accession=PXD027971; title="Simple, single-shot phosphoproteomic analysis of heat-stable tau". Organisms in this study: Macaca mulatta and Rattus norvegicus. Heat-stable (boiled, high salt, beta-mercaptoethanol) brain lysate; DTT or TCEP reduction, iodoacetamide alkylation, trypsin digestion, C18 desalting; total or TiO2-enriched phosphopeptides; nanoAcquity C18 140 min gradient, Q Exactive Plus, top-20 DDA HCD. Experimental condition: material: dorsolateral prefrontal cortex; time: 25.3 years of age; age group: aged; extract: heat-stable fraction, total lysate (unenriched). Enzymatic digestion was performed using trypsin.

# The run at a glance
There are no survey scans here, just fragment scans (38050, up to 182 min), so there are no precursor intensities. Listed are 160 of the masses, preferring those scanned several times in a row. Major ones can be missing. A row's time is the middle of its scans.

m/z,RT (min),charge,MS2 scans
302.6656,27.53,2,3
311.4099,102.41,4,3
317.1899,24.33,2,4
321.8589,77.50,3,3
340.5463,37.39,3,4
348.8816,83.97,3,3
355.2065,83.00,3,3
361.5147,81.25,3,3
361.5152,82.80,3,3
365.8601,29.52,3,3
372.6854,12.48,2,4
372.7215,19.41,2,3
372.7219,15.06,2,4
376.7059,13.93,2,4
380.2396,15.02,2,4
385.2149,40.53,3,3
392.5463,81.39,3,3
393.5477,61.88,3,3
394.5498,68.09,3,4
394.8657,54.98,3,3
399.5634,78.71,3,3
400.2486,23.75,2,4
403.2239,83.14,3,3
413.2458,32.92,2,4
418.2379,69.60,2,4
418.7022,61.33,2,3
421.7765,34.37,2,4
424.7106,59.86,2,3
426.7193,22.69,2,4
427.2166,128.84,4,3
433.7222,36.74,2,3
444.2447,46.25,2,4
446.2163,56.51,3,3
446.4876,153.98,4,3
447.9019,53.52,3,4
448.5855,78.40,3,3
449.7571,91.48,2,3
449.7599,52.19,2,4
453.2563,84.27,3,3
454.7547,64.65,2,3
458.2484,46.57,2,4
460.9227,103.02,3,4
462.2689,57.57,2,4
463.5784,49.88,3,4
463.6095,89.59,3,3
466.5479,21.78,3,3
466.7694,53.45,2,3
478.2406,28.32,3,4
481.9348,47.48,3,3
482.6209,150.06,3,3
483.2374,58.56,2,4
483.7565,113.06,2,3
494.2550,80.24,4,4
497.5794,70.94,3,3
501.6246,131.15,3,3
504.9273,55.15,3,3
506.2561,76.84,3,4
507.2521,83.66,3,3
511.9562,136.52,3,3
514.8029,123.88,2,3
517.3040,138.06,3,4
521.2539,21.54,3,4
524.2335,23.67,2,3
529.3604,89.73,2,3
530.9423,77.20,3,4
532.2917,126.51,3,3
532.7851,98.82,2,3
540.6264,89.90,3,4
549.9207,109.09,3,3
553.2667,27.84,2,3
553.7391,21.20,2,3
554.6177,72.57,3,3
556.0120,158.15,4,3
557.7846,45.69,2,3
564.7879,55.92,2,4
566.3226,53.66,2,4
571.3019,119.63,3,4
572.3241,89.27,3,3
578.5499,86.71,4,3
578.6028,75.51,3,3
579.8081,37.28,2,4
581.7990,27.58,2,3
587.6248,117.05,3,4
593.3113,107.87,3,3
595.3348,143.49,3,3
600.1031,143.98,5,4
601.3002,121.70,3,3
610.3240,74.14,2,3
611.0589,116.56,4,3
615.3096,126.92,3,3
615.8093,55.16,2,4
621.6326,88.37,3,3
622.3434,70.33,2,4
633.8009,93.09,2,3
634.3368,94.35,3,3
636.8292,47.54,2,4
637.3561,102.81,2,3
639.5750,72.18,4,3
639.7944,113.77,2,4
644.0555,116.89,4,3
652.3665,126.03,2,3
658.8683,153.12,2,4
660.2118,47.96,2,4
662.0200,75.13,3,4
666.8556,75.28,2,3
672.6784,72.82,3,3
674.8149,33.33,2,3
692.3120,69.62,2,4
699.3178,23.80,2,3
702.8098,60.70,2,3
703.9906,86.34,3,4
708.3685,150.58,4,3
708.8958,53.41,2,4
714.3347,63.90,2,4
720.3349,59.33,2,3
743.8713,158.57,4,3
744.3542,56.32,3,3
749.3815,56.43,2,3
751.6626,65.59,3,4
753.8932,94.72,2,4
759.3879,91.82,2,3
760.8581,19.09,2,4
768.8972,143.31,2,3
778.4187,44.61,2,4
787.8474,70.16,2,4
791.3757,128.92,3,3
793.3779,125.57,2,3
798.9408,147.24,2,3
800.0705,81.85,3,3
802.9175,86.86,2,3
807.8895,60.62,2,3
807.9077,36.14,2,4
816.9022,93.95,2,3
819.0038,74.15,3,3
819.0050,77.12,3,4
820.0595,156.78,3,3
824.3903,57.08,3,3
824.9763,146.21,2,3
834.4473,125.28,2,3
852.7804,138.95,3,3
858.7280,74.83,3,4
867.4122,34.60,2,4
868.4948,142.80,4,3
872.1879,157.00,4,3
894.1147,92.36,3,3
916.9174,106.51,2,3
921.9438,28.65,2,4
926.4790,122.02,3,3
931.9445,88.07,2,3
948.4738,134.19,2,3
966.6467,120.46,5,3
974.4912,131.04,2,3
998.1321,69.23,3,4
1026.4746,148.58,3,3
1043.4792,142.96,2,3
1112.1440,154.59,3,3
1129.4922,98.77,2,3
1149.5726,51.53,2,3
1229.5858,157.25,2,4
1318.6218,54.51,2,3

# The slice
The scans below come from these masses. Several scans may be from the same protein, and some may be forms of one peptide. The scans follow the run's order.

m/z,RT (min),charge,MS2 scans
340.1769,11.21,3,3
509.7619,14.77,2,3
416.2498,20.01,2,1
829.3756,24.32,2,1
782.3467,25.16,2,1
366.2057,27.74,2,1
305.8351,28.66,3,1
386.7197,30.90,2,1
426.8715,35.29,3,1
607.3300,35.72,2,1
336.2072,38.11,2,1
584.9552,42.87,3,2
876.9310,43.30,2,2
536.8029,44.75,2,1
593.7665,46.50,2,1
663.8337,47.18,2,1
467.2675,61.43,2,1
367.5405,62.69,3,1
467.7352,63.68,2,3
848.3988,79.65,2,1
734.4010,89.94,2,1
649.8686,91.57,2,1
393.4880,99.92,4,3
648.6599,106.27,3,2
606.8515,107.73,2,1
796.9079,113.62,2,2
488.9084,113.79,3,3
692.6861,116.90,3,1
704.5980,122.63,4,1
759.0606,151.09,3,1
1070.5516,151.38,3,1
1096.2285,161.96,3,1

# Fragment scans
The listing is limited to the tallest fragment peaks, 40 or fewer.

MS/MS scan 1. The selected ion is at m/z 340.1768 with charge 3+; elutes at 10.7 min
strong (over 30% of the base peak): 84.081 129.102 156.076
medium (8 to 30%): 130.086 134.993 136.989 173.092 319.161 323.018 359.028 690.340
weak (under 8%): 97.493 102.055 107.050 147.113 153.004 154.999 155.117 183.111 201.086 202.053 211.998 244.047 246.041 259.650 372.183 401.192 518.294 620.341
Possible peptides:
* KAEGDAKGDK: 90%
Marked peaks: imm(K-NH3) (84.081) | y1-H2O (129.102) | y7 (690.340) | y3 (319.161) | y1-NH3 (130.086) | y5(2+) (259.650) | y5 (518.294) | b2-NH3 (183.111) | y8-H2O(2+) (401.192) | y1 (147.113) | imm(E) (102.055)

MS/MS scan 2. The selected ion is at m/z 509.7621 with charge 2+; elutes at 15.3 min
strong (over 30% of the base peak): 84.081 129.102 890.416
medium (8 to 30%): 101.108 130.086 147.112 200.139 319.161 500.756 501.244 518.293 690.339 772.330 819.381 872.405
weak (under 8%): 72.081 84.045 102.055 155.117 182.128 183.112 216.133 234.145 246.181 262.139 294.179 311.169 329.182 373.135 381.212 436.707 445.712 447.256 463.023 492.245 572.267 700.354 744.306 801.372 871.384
The same neutral mass as scan 1, at another charge, but 5 min later. Recurring here: scan 1's y1, y3, y5 and y7.
Possible peptides:
* KAEGDAKGDK: 99%
Marked peaks: imm(K-NH3) (84.081) | y1-H2O (129.102) | y9 (890.416) | y8 (819.381) | prec-NH3(2+) (501.244) | y1 (147.112) | y7 (690.339) | y1-NH3 (130.086) | prec-H2O(2+) (500.756) | y3 (319.161) | b2 (200.139) | y5 (518.293) | b9 (872.405) | a1 (101.108) | y8-H2O (801.372) | b2-NH3 (183.112) | b7 (700.354) | y9(2+) (445.712) | b3 (329.182) | imm(E-H2O) (84.045) | b2-H2O (182.128) | b6 (572.267) | imm(E) (102.055) | b9(2+) (436.707) | y4 (447.256) | int AEGD (373.135) | b3-H2O (311.169) | y2 (262.139)

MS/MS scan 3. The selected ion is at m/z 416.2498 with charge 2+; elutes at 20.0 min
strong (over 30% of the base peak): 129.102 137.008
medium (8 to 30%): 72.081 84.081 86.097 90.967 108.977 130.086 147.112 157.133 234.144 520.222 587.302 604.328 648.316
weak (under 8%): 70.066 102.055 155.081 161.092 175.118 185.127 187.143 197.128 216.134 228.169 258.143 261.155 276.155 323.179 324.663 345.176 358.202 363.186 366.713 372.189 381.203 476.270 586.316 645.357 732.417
Possible peptides:
* KVGALESK: 60%
* VKQIESK: 30%
The fragments do not clearly separate these candidates.
Marked peaks, taking the likeliest candidate: y1-H2O (129.102) | imm(L/I) (86.097) | imm(K-NH3) (84.081) | imm(V) (72.081) | y6 (604.328) | y1 (147.112) | y2 (234.144) | y1-NH3 (130.086) | y6-NH3 (587.302) | y4 (476.270) | imm(E) (102.055) | y3-H2O (345.176) | b2 (228.169) | y6-H2O (586.316) | y3 (363.186) | y2-H2O (216.134)

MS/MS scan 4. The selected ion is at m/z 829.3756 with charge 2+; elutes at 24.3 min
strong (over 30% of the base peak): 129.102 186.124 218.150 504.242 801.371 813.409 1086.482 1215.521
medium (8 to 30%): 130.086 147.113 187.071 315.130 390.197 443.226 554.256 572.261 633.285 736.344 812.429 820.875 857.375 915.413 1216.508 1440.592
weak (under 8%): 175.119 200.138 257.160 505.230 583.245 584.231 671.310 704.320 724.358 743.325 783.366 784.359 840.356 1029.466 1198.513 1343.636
Possible peptides:
* ADAGKEGNNPAENGDAK: 99%
Marked peaks: y1-H2O (129.102) | y8 (801.371) | y2 (218.150) | y11 (1086.482) | y12 (1215.521) | int GK (186.124) | y5 (504.242) | y1 (147.113) | y4 (390.197) | b6 (572.261) | y9 (915.413) | y15(2+) (736.344) | b6-H2O (554.256) | y1-NH3 (130.086) | b9 (857.375) | y6 (633.285) | b5 (443.226) | b15 (1440.592) | b2 (187.071) | b4 (315.130) | b9-NH3 (840.356) | int PAENGD (584.231) | y12-NH3 (1198.513) | int AGK (257.160) | y7 (704.320) | b8 (743.325) | y8-H2O (783.366) | y2-H2O (200.138) | y13 (1343.636) | y10 (1029.466)

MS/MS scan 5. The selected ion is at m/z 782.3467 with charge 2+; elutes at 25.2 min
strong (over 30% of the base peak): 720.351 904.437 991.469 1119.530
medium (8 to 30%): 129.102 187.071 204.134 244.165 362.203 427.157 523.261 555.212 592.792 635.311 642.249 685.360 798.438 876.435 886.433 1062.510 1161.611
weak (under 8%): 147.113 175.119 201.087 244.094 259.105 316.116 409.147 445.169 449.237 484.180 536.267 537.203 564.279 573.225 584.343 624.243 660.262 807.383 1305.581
Possible peptides:
* GGSGGEGASPSPSSSSAGK: 99%
Marked peaks: y10 (904.437) | y11 (991.469) | y8 (720.351) | y13 (1119.530) | y1-H2O (129.102) | b8-H2O (555.212) | b9-H2O (642.249) | b6-H2O (427.157) | y12 (1062.510) | y2 (204.134) | y10-H2O (886.433) | y4 (362.203) | int GE (187.071) | y9 (807.383) | y6 (536.267) | b7-H2O (484.180) | int GGE (244.094) | b6 (445.169) | b8 (573.225) | y1 (147.113) | b9 (660.262) | b4 (259.105) | y5 (449.237) | y15 (1305.581)

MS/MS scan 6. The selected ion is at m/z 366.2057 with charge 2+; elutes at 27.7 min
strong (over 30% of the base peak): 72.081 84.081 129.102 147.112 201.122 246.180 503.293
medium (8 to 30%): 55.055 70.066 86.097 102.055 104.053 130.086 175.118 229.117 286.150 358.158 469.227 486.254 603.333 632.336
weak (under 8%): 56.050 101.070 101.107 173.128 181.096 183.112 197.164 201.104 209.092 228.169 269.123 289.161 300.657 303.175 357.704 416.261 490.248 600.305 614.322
Possible peptides:
* IDLSGAR: 35%
* LDLSGAR: 35%
* DLISAGR: 10%
* anything else: 20%
Marked peaks, taking the likeliest candidate: y5 (503.293) | a2 (201.122) | b5 (486.254) | b2 (229.117) | y1 (175.118) | imm(L/I) (86.097) | y3-NH3 (286.150) | y6-H2O (600.305) | y6-H2O(2+) (300.657) | y3 (303.175)

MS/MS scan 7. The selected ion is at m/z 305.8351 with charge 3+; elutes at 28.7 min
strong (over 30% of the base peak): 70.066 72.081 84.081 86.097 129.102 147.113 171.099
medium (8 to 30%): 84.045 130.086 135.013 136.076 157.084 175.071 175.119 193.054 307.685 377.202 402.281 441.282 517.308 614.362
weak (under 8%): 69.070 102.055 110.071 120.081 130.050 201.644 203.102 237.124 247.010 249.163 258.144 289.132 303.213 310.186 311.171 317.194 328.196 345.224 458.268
Possible peptides:
* VDSPDVKR: 99%
Marked peaks: imm(V) (72.081) | imm(K-NH3) (84.081) | imm(P) (70.066) | y1 (175.119) | y5(2+) (307.685) | y4 (517.308) | y5 (614.362) | y3 (402.281) | y3(2+) (201.644) | y2 (303.213)

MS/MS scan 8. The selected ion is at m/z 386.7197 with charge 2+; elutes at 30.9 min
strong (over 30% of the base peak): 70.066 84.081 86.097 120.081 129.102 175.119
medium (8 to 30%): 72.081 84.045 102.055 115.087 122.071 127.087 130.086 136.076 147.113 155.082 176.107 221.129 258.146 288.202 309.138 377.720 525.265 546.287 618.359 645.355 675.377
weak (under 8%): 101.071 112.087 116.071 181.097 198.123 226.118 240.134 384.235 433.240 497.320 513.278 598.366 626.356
Possible peptides:
* PGSATALR: 75%
* PGSATAIR: 20%
Mass alone cannot separate the I and L versions.
Marked peaks, taking the likeliest candidate: imm(P) (70.066) | y1 (175.119) | imm(L/I) (86.097) | y7 (675.377) | b2 (155.082) | a2 (127.087) | y2 (288.202) | y6 (618.359) | imm(R-NH3) (112.087)

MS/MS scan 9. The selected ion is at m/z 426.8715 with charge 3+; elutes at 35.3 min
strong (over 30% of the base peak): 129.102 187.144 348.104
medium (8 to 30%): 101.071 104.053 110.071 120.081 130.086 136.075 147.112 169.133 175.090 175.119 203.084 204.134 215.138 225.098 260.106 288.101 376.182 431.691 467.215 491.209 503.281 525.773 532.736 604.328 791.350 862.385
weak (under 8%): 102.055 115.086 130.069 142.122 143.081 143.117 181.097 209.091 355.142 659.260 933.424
Possible peptides:
* TLMAAGDKDGDGK: 99%
Marked peaks: a2 (187.144) | y1-H2O (129.102) | y2 (204.134) | b2 (215.138) | imm(M) (104.053) | int MA-CO (175.090) | y1 (147.112) | y5 (491.209) | int MA (203.084) | y10(2+) (467.215) | y9 (862.385) | y1-NH3 (130.086) | y8 (791.350) | y4 (376.182) | y11(2+) (532.736) | y10 (933.424) | int AA-CO (115.086) | int AA (143.081)

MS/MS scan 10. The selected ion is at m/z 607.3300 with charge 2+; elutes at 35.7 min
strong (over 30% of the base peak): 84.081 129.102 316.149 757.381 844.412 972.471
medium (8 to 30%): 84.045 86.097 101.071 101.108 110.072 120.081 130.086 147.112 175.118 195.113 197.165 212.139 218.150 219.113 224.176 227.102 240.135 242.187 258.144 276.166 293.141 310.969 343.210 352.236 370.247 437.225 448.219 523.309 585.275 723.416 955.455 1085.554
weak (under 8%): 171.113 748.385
Possible peptides:
* KLQSPSTEPAR: 99%
Marked peaks: imm(K-NH3) (84.081) | y7 (757.381) | y8 (844.412) | y9 (972.471) | y1 (175.118) | imm(L/I) (86.097) | y10 (1085.554) | y3 (343.210) | y9-NH3 (955.455) | b3-H2O (352.236) | b2 (242.187) | a1 (101.108) | imm(Q) (101.071) | b3 (370.247) | b2-H2O (224.176) | imm(E-H2O) (84.045)

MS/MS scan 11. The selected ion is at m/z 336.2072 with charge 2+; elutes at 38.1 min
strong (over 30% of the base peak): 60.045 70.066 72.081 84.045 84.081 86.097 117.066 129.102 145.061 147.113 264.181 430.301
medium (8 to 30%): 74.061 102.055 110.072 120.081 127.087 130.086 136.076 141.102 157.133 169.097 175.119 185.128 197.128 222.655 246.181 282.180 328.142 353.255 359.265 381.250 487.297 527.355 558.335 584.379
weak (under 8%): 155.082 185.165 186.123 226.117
Possible peptides:
* SGPALVK: 99%
Marked peaks: imm(P) (70.066) | y1-H2O (129.102) | imm(L/I) (86.097) | imm(K-NH3) (84.081) | y5(2+) (264.181) | a1 (60.045) | y1 (147.113) | a2 (117.066) | b2 (145.061) | imm(V) (72.081) | y4 (430.301) | y5 (527.355) | int PAL (282.180) | y1-NH3 (130.086) | int AL-CO (157.133) | int PA (169.097) | y2 (246.181) | y3 (359.265) | y6 (584.379) | int PA-CO (141.102) | int AL (185.128) | int GP-CO (127.087) | int PALV (381.250) | int GPA (226.117) | int GP (155.082)

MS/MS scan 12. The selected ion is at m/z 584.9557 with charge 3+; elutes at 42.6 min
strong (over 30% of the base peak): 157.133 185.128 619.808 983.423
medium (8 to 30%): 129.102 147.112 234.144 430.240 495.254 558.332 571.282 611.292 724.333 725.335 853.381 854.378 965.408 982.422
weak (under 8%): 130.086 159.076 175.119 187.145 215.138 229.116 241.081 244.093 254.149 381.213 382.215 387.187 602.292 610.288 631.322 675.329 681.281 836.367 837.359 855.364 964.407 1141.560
Possible peptides:
* GTLDQPPNQEDKPGTR: 90%
Marked peaks: y11(2+) (619.808) | y10(2+) (571.282) | y4 (430.240) | y11-NH3(2+) (611.292) | y5 (558.332) | y12-NH3(2+) (675.329) | b3-H2O (254.149) | y10 (1141.560) | int PPNQED (681.281) | y1 (175.119) | b2 (159.076) | b4 (387.187)

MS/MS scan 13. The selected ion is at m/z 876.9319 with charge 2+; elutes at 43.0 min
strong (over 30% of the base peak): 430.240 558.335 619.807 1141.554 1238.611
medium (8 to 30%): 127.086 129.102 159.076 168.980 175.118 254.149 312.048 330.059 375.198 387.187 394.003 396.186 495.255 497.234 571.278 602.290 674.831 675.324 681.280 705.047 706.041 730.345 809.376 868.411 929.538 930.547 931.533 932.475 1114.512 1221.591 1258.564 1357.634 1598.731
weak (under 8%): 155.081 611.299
Same neutral mass as scan 12, at another charge and at about the same time. Recurring here: scan 12's b2, b4, y1, y4, y5, y10, y10(2+) and y11(2+).
Possible peptides:
* GTLDQPPNQEDKPGTR: 90%
Marked peaks: y11 (1238.611) | y11(2+) (619.807) | y5 (558.335) | y10 (1141.554) | y4 (430.240) | y12-NH3(2+) (675.324) | y1 (175.118) | b14-H2O(2+) (730.345) | b3-H2O (254.149) | int PG-CO (127.086) | b4 (387.187) | int PPNQED (681.280) | y10(2+) (571.278) | prec-NH3(2+) (868.411) | b5-H2O (497.234) | y11-NH3 (1221.591) | y12-H2O(2+) (674.831) | b2 (159.076) | int PG (155.081) | y11-NH3(2+) (611.299)

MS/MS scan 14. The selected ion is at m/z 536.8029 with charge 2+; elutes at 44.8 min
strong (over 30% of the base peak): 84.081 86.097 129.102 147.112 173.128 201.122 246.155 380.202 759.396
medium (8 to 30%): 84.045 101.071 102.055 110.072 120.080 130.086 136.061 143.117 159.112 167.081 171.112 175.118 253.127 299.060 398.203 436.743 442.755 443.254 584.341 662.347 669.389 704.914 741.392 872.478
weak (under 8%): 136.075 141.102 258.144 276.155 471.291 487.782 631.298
Possible peptides:
* SILPGDKTNK: 90%
Marked peaks: y7 (759.396) | b2 (201.122) | imm(L/I) (86.097) | y1-H2O (129.102) | a2 (173.128) | imm(K-NH3) (84.081) | y7(2+) (380.202) | y1 (147.112) | y1-NH3 (130.086) | y8 (872.478) | y6 (662.347) | y8(2+) (436.743) | int PGDK (398.203) | y7-H2O (741.392)

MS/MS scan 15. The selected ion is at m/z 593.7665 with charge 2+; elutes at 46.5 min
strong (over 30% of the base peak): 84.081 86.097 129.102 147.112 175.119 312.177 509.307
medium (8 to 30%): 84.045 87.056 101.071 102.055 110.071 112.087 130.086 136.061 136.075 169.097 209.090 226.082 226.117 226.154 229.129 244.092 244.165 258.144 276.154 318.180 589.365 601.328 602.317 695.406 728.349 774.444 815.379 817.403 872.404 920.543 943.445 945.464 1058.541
Possible peptides:
* ENAGSGMLDHR: 99%
Marked peaks: imm(L/I) (86.097) | y2 (312.177) | y1 (175.119) | y8 (872.404) | imm(H) (110.071) | b2-H2O (226.082) | y6 (728.349) | imm(E-H2O) (84.045) | a1 (102.055) | y7 (815.379) | b2 (244.092) | imm(N) (87.056) | y9 (943.445) | imm(R-NH3) (112.087)

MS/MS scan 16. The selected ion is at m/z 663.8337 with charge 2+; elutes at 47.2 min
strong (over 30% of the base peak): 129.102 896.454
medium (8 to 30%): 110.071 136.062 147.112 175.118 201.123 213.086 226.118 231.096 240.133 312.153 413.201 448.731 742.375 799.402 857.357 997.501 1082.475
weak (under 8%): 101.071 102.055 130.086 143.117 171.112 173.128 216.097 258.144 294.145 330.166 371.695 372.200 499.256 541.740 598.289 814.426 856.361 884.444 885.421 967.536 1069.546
Possible peptides:
* ETVTPGPNVQER: 99%
Marked peaks: y8 (896.454) | y8(2+) (448.731) | b2-H2O (213.086) | y1 (175.118) | y7 (799.402) | b3-H2O (312.153) | y9 (997.501) | b4-H2O (413.201) | int TV (201.123) | y6 (742.375) | b2 (231.096) | int TV-CO (173.128) | y9(2+) (499.256) | y6(2+) (371.695) | a1 (102.055) | imm(Q) (101.071) | b3 (330.166)

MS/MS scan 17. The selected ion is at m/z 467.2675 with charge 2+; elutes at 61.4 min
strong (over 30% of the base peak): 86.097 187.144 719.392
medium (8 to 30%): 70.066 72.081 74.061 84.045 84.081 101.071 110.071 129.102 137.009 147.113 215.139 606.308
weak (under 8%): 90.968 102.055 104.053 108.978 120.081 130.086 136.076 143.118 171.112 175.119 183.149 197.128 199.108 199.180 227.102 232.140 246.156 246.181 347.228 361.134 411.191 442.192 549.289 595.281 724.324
Possible peptides:
* TLLGSDTVK: 99%
Marked peaks: a2 (187.144) | imm(L/I) (86.097) | y7 (719.392) | b2 (215.139) | y1-H2O (129.102) | y6 (606.308) | imm(K-NH3) (84.081) | imm(V) (72.081) | y1 (147.113) | a1 (74.061) | int LG-CO (143.118) | y1-NH3 (130.086) | y3 (347.228) | b2-H2O (197.128) | y2 (246.181) | int GSDT (361.134) | y5 (549.289) | int LG (171.112)

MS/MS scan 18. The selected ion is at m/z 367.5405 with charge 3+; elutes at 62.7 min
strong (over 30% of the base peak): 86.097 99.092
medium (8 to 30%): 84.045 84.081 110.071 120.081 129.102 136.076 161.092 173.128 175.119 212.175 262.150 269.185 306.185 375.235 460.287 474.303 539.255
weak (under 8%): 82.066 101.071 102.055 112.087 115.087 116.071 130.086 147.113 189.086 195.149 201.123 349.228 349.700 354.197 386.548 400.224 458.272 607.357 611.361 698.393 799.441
Possible peptides:
* TSLTSHVLSR: 99%
Marked peaks: imm(L/I) (86.097) | y1 (175.119) | imm(H) (110.071) | y4 (474.303) | y5(2+) (306.185) | a2 (161.092) | y3 (375.235) | int SL-CO (173.128) | y2 (262.150) | y6 (698.393) | y7(2+) (400.224) | y7 (799.441) | int SL (201.123) | y5 (611.361) | y6(2+) (349.700) | b2 (189.086) | imm(R-NH3) (112.087)

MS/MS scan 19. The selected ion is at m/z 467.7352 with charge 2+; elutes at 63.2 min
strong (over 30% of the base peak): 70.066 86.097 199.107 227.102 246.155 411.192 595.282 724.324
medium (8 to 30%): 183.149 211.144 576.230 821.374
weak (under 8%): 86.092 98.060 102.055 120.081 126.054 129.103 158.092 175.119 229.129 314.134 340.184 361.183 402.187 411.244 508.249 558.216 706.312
Possible peptides:
* LPESFDAR: 99%
Marked peaks: imm(P) (70.066) | y2 (246.155) | y5 (595.282) | y6 (724.324) | imm(L/I) (86.097) | y7(2+) (411.192) | int PE (227.102) | int PE-CO (199.107) | y7 (821.374) | a2 (183.149) | int PESFD (576.230) | b2 (211.144) | y3 (361.183) | y6-H2O (706.312) | y7-H2O(2+) (402.187) | y4 (508.249) | y1 (175.119) | int PES (314.134) | y2-NH3 (229.129) | imm(E) (102.055) | imm(F) (120.081) | y1-NH3 (158.092) | b3 (340.184)

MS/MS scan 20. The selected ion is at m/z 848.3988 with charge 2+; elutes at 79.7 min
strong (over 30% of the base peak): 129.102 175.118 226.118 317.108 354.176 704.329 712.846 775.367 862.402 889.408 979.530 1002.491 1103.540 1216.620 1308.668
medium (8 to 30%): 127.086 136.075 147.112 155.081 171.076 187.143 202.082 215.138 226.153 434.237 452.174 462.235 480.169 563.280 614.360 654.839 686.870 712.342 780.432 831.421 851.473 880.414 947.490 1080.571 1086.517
Possible peptides:
* SNDYLTLNAGSQQER: 99%
Marked peaks: y10 (1103.540) | y8 (889.408) | b3 (317.108) | y9 (1002.491) | y6 (704.329) | y11 (1216.620) | y7 (775.367) | y1 (175.118) | imm(Y) (136.075) | int LT-CO (187.143) | a4 (452.174) | b4 (480.169) | b2 (202.082) | y10-NH3 (1086.517) | int LT (215.138)

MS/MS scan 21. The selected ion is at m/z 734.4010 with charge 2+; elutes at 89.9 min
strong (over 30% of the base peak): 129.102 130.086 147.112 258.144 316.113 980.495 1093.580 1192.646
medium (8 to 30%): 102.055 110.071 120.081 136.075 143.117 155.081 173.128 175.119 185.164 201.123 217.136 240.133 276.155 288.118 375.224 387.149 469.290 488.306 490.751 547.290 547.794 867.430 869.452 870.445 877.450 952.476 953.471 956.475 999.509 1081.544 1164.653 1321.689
Possible peptides:
* IAQRPGPMELVEK: 90%
Marked peaks: y1-H2O (129.102) | y1 (147.112) | b9 (980.495) | y2-H2O (258.144) | y1-NH3 (130.086) | b10 (1093.580) | b11 (1192.646) | y2 (276.155) | a11 (1164.653) | b9(2+) (490.751) | b12 (1321.689) | b4 (469.290) | y3 (375.224) | imm(E) (102.055) | y4 (488.306) | y9 (999.509) | b10(2+) iso1 (547.794) | b10(2+) (547.290) | int PG (155.081)

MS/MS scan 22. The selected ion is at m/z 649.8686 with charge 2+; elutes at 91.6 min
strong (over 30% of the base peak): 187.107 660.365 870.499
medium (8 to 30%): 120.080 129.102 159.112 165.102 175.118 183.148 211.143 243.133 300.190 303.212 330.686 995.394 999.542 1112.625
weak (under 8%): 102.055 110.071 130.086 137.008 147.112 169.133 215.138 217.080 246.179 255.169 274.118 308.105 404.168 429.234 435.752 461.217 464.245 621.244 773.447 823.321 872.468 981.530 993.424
Possible peptides:
* SVIEPLPVTSTR: 99%
Marked peaks: y8 (870.499) | y6 (660.365) | b2 (187.107) | a2 (159.112) | y9 (999.542) | b3 (300.190) | int IE (243.133) | y6(2+) (330.686) | int PL-CO (183.148) | y1 (175.118) | int PL (211.143) | y10 (1112.625) | int IE-CO (215.138) | y4 (464.245) | y9-H2O (981.530) | b4 (429.234) | y8(2+) (435.752) | y7 (773.447) | imm(E) (102.055)

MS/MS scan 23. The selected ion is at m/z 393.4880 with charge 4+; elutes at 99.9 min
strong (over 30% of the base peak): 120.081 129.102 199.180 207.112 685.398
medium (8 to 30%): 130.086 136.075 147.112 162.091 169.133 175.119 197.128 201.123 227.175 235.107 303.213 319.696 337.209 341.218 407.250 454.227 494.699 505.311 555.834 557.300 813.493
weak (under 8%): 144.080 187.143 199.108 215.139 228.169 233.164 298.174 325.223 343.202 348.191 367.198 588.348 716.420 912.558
Possible peptides:
* SFLITPVKPAVDRK: 99%
Marked peaks: a2 (207.112) | y6 (685.398) | y1-H2O (129.102) | imm(F) (120.081) | int LI-CO (199.180) | b2 (235.107) | y9(2+) (505.311) | y1 (147.112) | y10(2+) (555.834) | int PV-CO (169.133) | y7 (813.493) | int LI (227.175) | y7(2+) (407.250) | y1-NH3 (130.086) | int PV (197.128) | y2 (303.213) | y9(3+) (337.209) | int TP (199.108) | int PVK (325.223) | b3 (348.191) | int IT-CO (187.143) | int VK (228.169) | int IT (215.139) | int TPV (298.174) | y5 (588.348) | y6(2+) (343.202) | y8 (912.558)

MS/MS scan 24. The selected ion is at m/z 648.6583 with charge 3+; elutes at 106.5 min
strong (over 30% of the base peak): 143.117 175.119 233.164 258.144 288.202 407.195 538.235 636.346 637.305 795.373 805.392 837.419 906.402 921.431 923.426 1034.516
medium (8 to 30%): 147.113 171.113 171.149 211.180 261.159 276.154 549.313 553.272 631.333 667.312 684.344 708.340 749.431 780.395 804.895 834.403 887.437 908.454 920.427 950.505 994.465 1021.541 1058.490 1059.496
Possible peptides:
* GISLSHQNLAQSAVMMEK: 99%
Marked peaks: a2 (143.117) | y7 (795.373) | y4 (538.235) | b8 (837.419) | b3 (258.144) | y8 (923.426) | y3 (407.195) | y8-NH3 (906.402) | y5 (637.305) | y9 (994.465) | y6 (708.340) | b2 (171.113) | b9 (950.505) | y1 (147.113) | y2 (276.154) | b10 (1021.541) | y16(2+) (887.437)

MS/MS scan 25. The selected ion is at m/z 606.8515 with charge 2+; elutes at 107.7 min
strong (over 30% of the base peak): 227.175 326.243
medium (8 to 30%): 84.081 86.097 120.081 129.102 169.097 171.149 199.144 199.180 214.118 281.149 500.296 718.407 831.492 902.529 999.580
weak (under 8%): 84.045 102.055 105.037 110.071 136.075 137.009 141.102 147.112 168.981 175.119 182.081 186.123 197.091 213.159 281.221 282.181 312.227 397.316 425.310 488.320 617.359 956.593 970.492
Possible peptides:
* VNPALTELSLR: 99%
Marked peaks: imm(L/I) (86.097) | y9 (999.580) | y7 (831.492) | y6 (718.407) | y8 (902.529) | b2 (214.118) | y9(2+) (500.296) | y5 (617.359) | y1 (175.119) | y4 (488.320) | b2-NH3 (197.091) | int PAL (282.181) | imm(E-H2O) (84.045) | imm(E) (102.055) | a2 (186.123)

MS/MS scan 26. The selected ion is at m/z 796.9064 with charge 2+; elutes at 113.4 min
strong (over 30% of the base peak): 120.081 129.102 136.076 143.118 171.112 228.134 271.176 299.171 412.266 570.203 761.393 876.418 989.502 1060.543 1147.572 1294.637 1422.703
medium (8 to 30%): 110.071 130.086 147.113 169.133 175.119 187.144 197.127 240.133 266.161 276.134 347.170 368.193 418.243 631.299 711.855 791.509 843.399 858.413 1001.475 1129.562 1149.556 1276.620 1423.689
Possible peptides:
* AVGAFSAIDSFDHKK: 99%
Marked peaks: b3 (228.134) | y1-H2O (129.102) | imm(F) (120.081) | a2 (143.118) | y10 (1147.572) | y7 (876.418) | y3 (412.266) | y8 (989.502) | b2 (171.112) | y11 (1294.637) | b4 (299.171) | y9 (1060.543) | y6 (761.393) | a4 (271.176) | y13 (1422.703) | y1 (147.113) | imm(H) (110.071) | int HK (266.161) | y1-NH3 (130.086) | y13(2+) (711.855) | y11-H2O (1276.620) | y7-H2O (858.413) | y10-H2O (1129.562) | int GAF (276.134)

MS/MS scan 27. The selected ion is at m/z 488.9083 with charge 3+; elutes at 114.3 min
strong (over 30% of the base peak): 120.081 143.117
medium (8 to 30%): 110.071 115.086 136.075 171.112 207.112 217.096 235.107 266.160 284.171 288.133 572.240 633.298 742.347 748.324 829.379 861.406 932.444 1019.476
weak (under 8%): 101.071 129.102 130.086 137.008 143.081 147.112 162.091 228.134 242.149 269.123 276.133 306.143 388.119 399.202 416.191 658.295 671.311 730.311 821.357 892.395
Relative to scan 26, this peptide measures about 128.10 Da lighter. Shared peaks include that scan's b2, b3 and y1. Shifted by that mass: that scan's y3 to 284.171 (y2 here), y6 to 633.298 (y5 here), y7 to 748.324 (y6 here), y8 to 861.406 (y7 here), y9 to 932.444 (y8 here).
Possible peptides:
* AVGAFSAIDSFDHK: 99%
Marked peaks: imm(F) (120.081) | a2 (143.117) | y6 (748.324) | int FS-CO (207.112) | y2 (284.171) | y7 (861.406) | b2 (171.112) | int FS-H2O (217.096) | imm(H) (110.071) | y9 (1019.476) | y8 (932.444) | int AFS-H2O (288.133) | int FS (235.107) | y5 (633.298) | y2-H2O (266.160) | y1-H2O (129.102) | y1 (147.112) | b3 (228.134) | int GAF (276.133) | y1-NH3 (130.086) | int AFS (306.143) | y3 (399.202) | y6-H2O (730.311)

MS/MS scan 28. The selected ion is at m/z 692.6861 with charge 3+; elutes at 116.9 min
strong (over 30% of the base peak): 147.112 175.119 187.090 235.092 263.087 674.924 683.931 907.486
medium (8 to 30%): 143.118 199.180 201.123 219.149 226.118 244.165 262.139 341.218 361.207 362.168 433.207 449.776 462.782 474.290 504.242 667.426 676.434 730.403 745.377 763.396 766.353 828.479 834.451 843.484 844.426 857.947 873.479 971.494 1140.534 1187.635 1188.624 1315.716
Possible peptides:
* MMVGN(deam)NLKDTQLQQIVDK: 50%
* MMVGNN(deam)LKDTQLQQIVDK: 45%
The peaks do not settle the modification site.
Marked peaks, taking the likeliest candidate: a2 (235.092) | b2 (263.087) | y1 (147.112) | y16(2+) (907.486) | y3 (361.207) | y2 (262.139) | y10 (1187.635) | y11 (1315.716) | int QIV (341.218) | y15(2+) (857.947) | y4 (474.290) | y6 (730.403) | y7 (843.484)

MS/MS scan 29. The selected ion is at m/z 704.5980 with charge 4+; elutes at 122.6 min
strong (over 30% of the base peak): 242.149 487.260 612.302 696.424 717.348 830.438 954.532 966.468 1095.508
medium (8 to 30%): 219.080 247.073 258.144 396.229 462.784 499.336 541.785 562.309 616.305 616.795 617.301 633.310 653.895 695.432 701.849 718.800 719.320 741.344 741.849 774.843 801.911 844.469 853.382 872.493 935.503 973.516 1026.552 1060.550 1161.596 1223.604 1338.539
Possible peptides: none found

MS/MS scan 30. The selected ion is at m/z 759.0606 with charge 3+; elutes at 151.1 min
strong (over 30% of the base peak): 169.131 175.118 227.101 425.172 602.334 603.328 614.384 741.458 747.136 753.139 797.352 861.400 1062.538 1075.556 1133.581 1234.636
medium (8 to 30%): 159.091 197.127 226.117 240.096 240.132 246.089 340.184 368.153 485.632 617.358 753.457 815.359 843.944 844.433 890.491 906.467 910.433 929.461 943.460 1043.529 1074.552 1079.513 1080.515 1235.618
Possible peptides:
* QQQGFPEILTAGDFEPLKEK: 90%
Marked peaks: y5 (614.384) | y9 (1062.538) | y11 (1234.636) | y10 (1133.581) | b7-H2O (797.352) | b4-NH3 (425.172) | int PEI (340.184) | b2-NH3 (240.096) | b8-H2O (910.433) | b7 (815.359) | b3-NH3 (368.153) | y7 (890.491) | y15(2+) (843.944)

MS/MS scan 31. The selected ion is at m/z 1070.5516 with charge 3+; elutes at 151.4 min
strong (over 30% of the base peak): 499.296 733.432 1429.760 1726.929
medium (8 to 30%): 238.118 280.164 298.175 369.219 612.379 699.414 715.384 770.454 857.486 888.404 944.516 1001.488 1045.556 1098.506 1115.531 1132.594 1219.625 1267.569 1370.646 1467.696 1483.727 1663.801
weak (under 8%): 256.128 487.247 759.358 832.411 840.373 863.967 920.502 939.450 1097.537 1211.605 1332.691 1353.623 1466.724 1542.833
Possible peptides:
* ASSQLSGQELNPSALPSLPISSTSSASLPNLR: 90%
Marked peaks: y14 (1429.760) | y4 (499.296) | y17 (1726.929) | y12 (1219.625) | y9 (944.516) | b11 (1115.531) | y6 (699.414) | int LPS-H2O (280.164) | y8 (857.486) | b15 (1483.727) | int LPS (298.175) | y10 (1045.556) | y11 (1132.594) | int PSA-H2O (238.118) | y5 (612.379) | b14 (1370.646) | y14(2+) (715.384) | b10 (1001.488) | b9 (888.404) | y7 (770.454) | b11-NH3 (1098.506) | int PSA (256.128) | b14-NH3 (1353.623) | y17(2+) (863.967) | y13 (1332.691) | b8 (759.358) | b15-NH3 (1466.724) | b11-H2O (1097.537) | b5 (487.247) | y18(2+) (920.502) | y15 (1542.833)

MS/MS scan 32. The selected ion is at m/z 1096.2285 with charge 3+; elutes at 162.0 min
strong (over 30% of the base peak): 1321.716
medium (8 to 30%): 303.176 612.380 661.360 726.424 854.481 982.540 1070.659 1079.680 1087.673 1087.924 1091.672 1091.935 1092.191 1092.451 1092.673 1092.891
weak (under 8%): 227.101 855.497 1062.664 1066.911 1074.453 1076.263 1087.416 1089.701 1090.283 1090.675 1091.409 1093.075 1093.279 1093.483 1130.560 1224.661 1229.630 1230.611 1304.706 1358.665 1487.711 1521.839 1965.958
Possible peptides:
* KLDLDNSGSLSVEEFMSLPELQQNPLVQR: 90%
Marked peaks: y11 (1321.716) | y5 (612.380) | y11(2+) (661.360) | y7 (854.481) | y6 (726.424) | y2 (303.176) | y8 (982.540) | y13 (1521.839) | b14 (1487.711) | int PE (227.101) | b12 (1229.630) | b13 (1358.665) | b18 (1965.958) | y10 (1224.661) | b11 (1130.560)

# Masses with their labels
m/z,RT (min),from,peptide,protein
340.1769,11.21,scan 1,KAEGDAKGDK,Non-histone chromosomal protein HMG-17 (A0A8J8Y6A8)
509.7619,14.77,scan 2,KAEGDAKGDK,Non-histone chromosomal protein HMG-17 (A0A8J8Y6A8)
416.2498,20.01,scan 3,KVGALESK (uncertain),"NDEL1 (or a close relative), if the peptide is right"
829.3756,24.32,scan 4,ADAGKEGNNPAENGDAK,Non-histone chromosomal protein HMG-17 (A0A8J8Y6A8)
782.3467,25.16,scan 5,GGSGGEGASPSPSSSSAGK,MTCL3
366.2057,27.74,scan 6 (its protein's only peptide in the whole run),IDLSGAR (only a guess),"Nol12 (or a close relative), if the peptide is right (rests on one peptide)"
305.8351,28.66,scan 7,VDSPDVKR,HDGFRP2
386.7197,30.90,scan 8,PGSATALR (I or L uncertain),MAP7
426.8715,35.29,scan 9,TLMAAGDKDGDGK,Parvalbumin (A0A8J8YLY9)
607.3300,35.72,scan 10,KLQSPSTEPAR,HDGFRP2
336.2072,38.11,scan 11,SGPALVK,Myocardin-related transcription factor B (G7NPP3)
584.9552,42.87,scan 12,GTLDQPPNQEDKPGTR,CRACDL
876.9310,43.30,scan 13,GTLDQPPNQEDKPGTR,CRACDL
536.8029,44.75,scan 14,SILPGDKTNK,PAK1
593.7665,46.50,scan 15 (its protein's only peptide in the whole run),ENAGSGMLDHR,APBA2 (rests on one peptide)
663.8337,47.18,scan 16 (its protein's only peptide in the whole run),ETVTPGPNVQER,PALMD (rests on one peptide)
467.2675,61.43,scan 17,TLLGSDTVK,MLIP
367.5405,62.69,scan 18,TSLTSHVLSR,MLIP
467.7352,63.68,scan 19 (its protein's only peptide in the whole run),LPESFDAR,CTSB (rests on one peptide)
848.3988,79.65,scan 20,SNDYLTLNAGSQQER,MLIP
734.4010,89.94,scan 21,IAQRPGPMELVEK,Myocardin-related transcription factor B (G7NPP3)
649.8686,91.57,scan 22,SVIEPLPVTSTR,PAK1
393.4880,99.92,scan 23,SFLITPVKPAVDRK,CRACDL
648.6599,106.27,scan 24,GISLSHQNLAQSAVMMEK,CRACDL
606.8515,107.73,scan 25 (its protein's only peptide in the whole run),VNPALTELSLR,Ribonuclease inhibitor (F7CA88) (rests on one peptide)
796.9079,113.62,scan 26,AVGAFSAIDSFDHKK,Parvalbumin (A0A8J8YLY9)
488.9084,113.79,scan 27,AVGAFSAIDSFDHK,Parvalbumin (A0A8J8YLY9)
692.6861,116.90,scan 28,MMVGN(deam)NLKDTQLQQIVDK (site uncertain),Ppp3r1
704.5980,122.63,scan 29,unlabelled,-
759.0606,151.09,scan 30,QQQGFPEILTAGDFEPLKEK,Myocardin-related transcription factor B (G7NPP3)
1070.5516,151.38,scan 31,ASSQLSGQELNPSALPSLPISSTSSASLPNLR,MLIP
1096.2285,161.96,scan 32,KLDLDNSGSLSVEEFMSLPELQQNPLVQR,Ppp3r1

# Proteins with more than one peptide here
- Scans 1, 2 and 4: 2 peptides of Non-histone chromosomal protein HMG-17 (EGK_11314, A0A8J8Y6A8). These scans cover residues 5-14 and 60-76 of its 90 residues.
- Scans 7 and 10: 2 peptides of Hepatoma-derived growth factor-related protein 2 (HDGFRP2, I0FH21). These scans cover residues 415-425 and 488-495 of its 671 residues.
- Scans 9, 26 and 27: 3 peptides of Parvalbumin (EGK_02999, A0A8J8YLY9). These scans cover residues 15-29 and 85-97 of its 110 residues.
- Scans 11, 21 and 30: 3 peptides of Myocardin-related transcription factor B (EGK_12521, G7NPP3). These scans cover residues 8-27, 134-146 and 260-266 of its 1088 residues.
- Scans 12, 13, 23 and 24: 3 peptides of CRACD like (CRACDL, A0A1D5Q703). These scans cover residues 935-950, 974-987 and 1001-1018 of its 1055 residues.
- Scans 14 and 22: 2 peptides of non-specific serine/threonine protein kinase (PAK1, F6XUP1). These scans cover residues 57-66 and 204-215 of its 575 residues.
- Scans 17, 18, 20 and 31: 4 peptides of Muscular LMNA interacting protein (MLIP, F7EI76). These scans cover residues 87-101, 330-339, 627-658 and 825-833 of its 992 residues.
- Scans 28 and 32: 2 peptides of Calcineurin subunit B type 1 (Ppp3r1, P63100, Rattus norvegicus). These scans cover residues 29-57 and 118-135 of its 170 residues.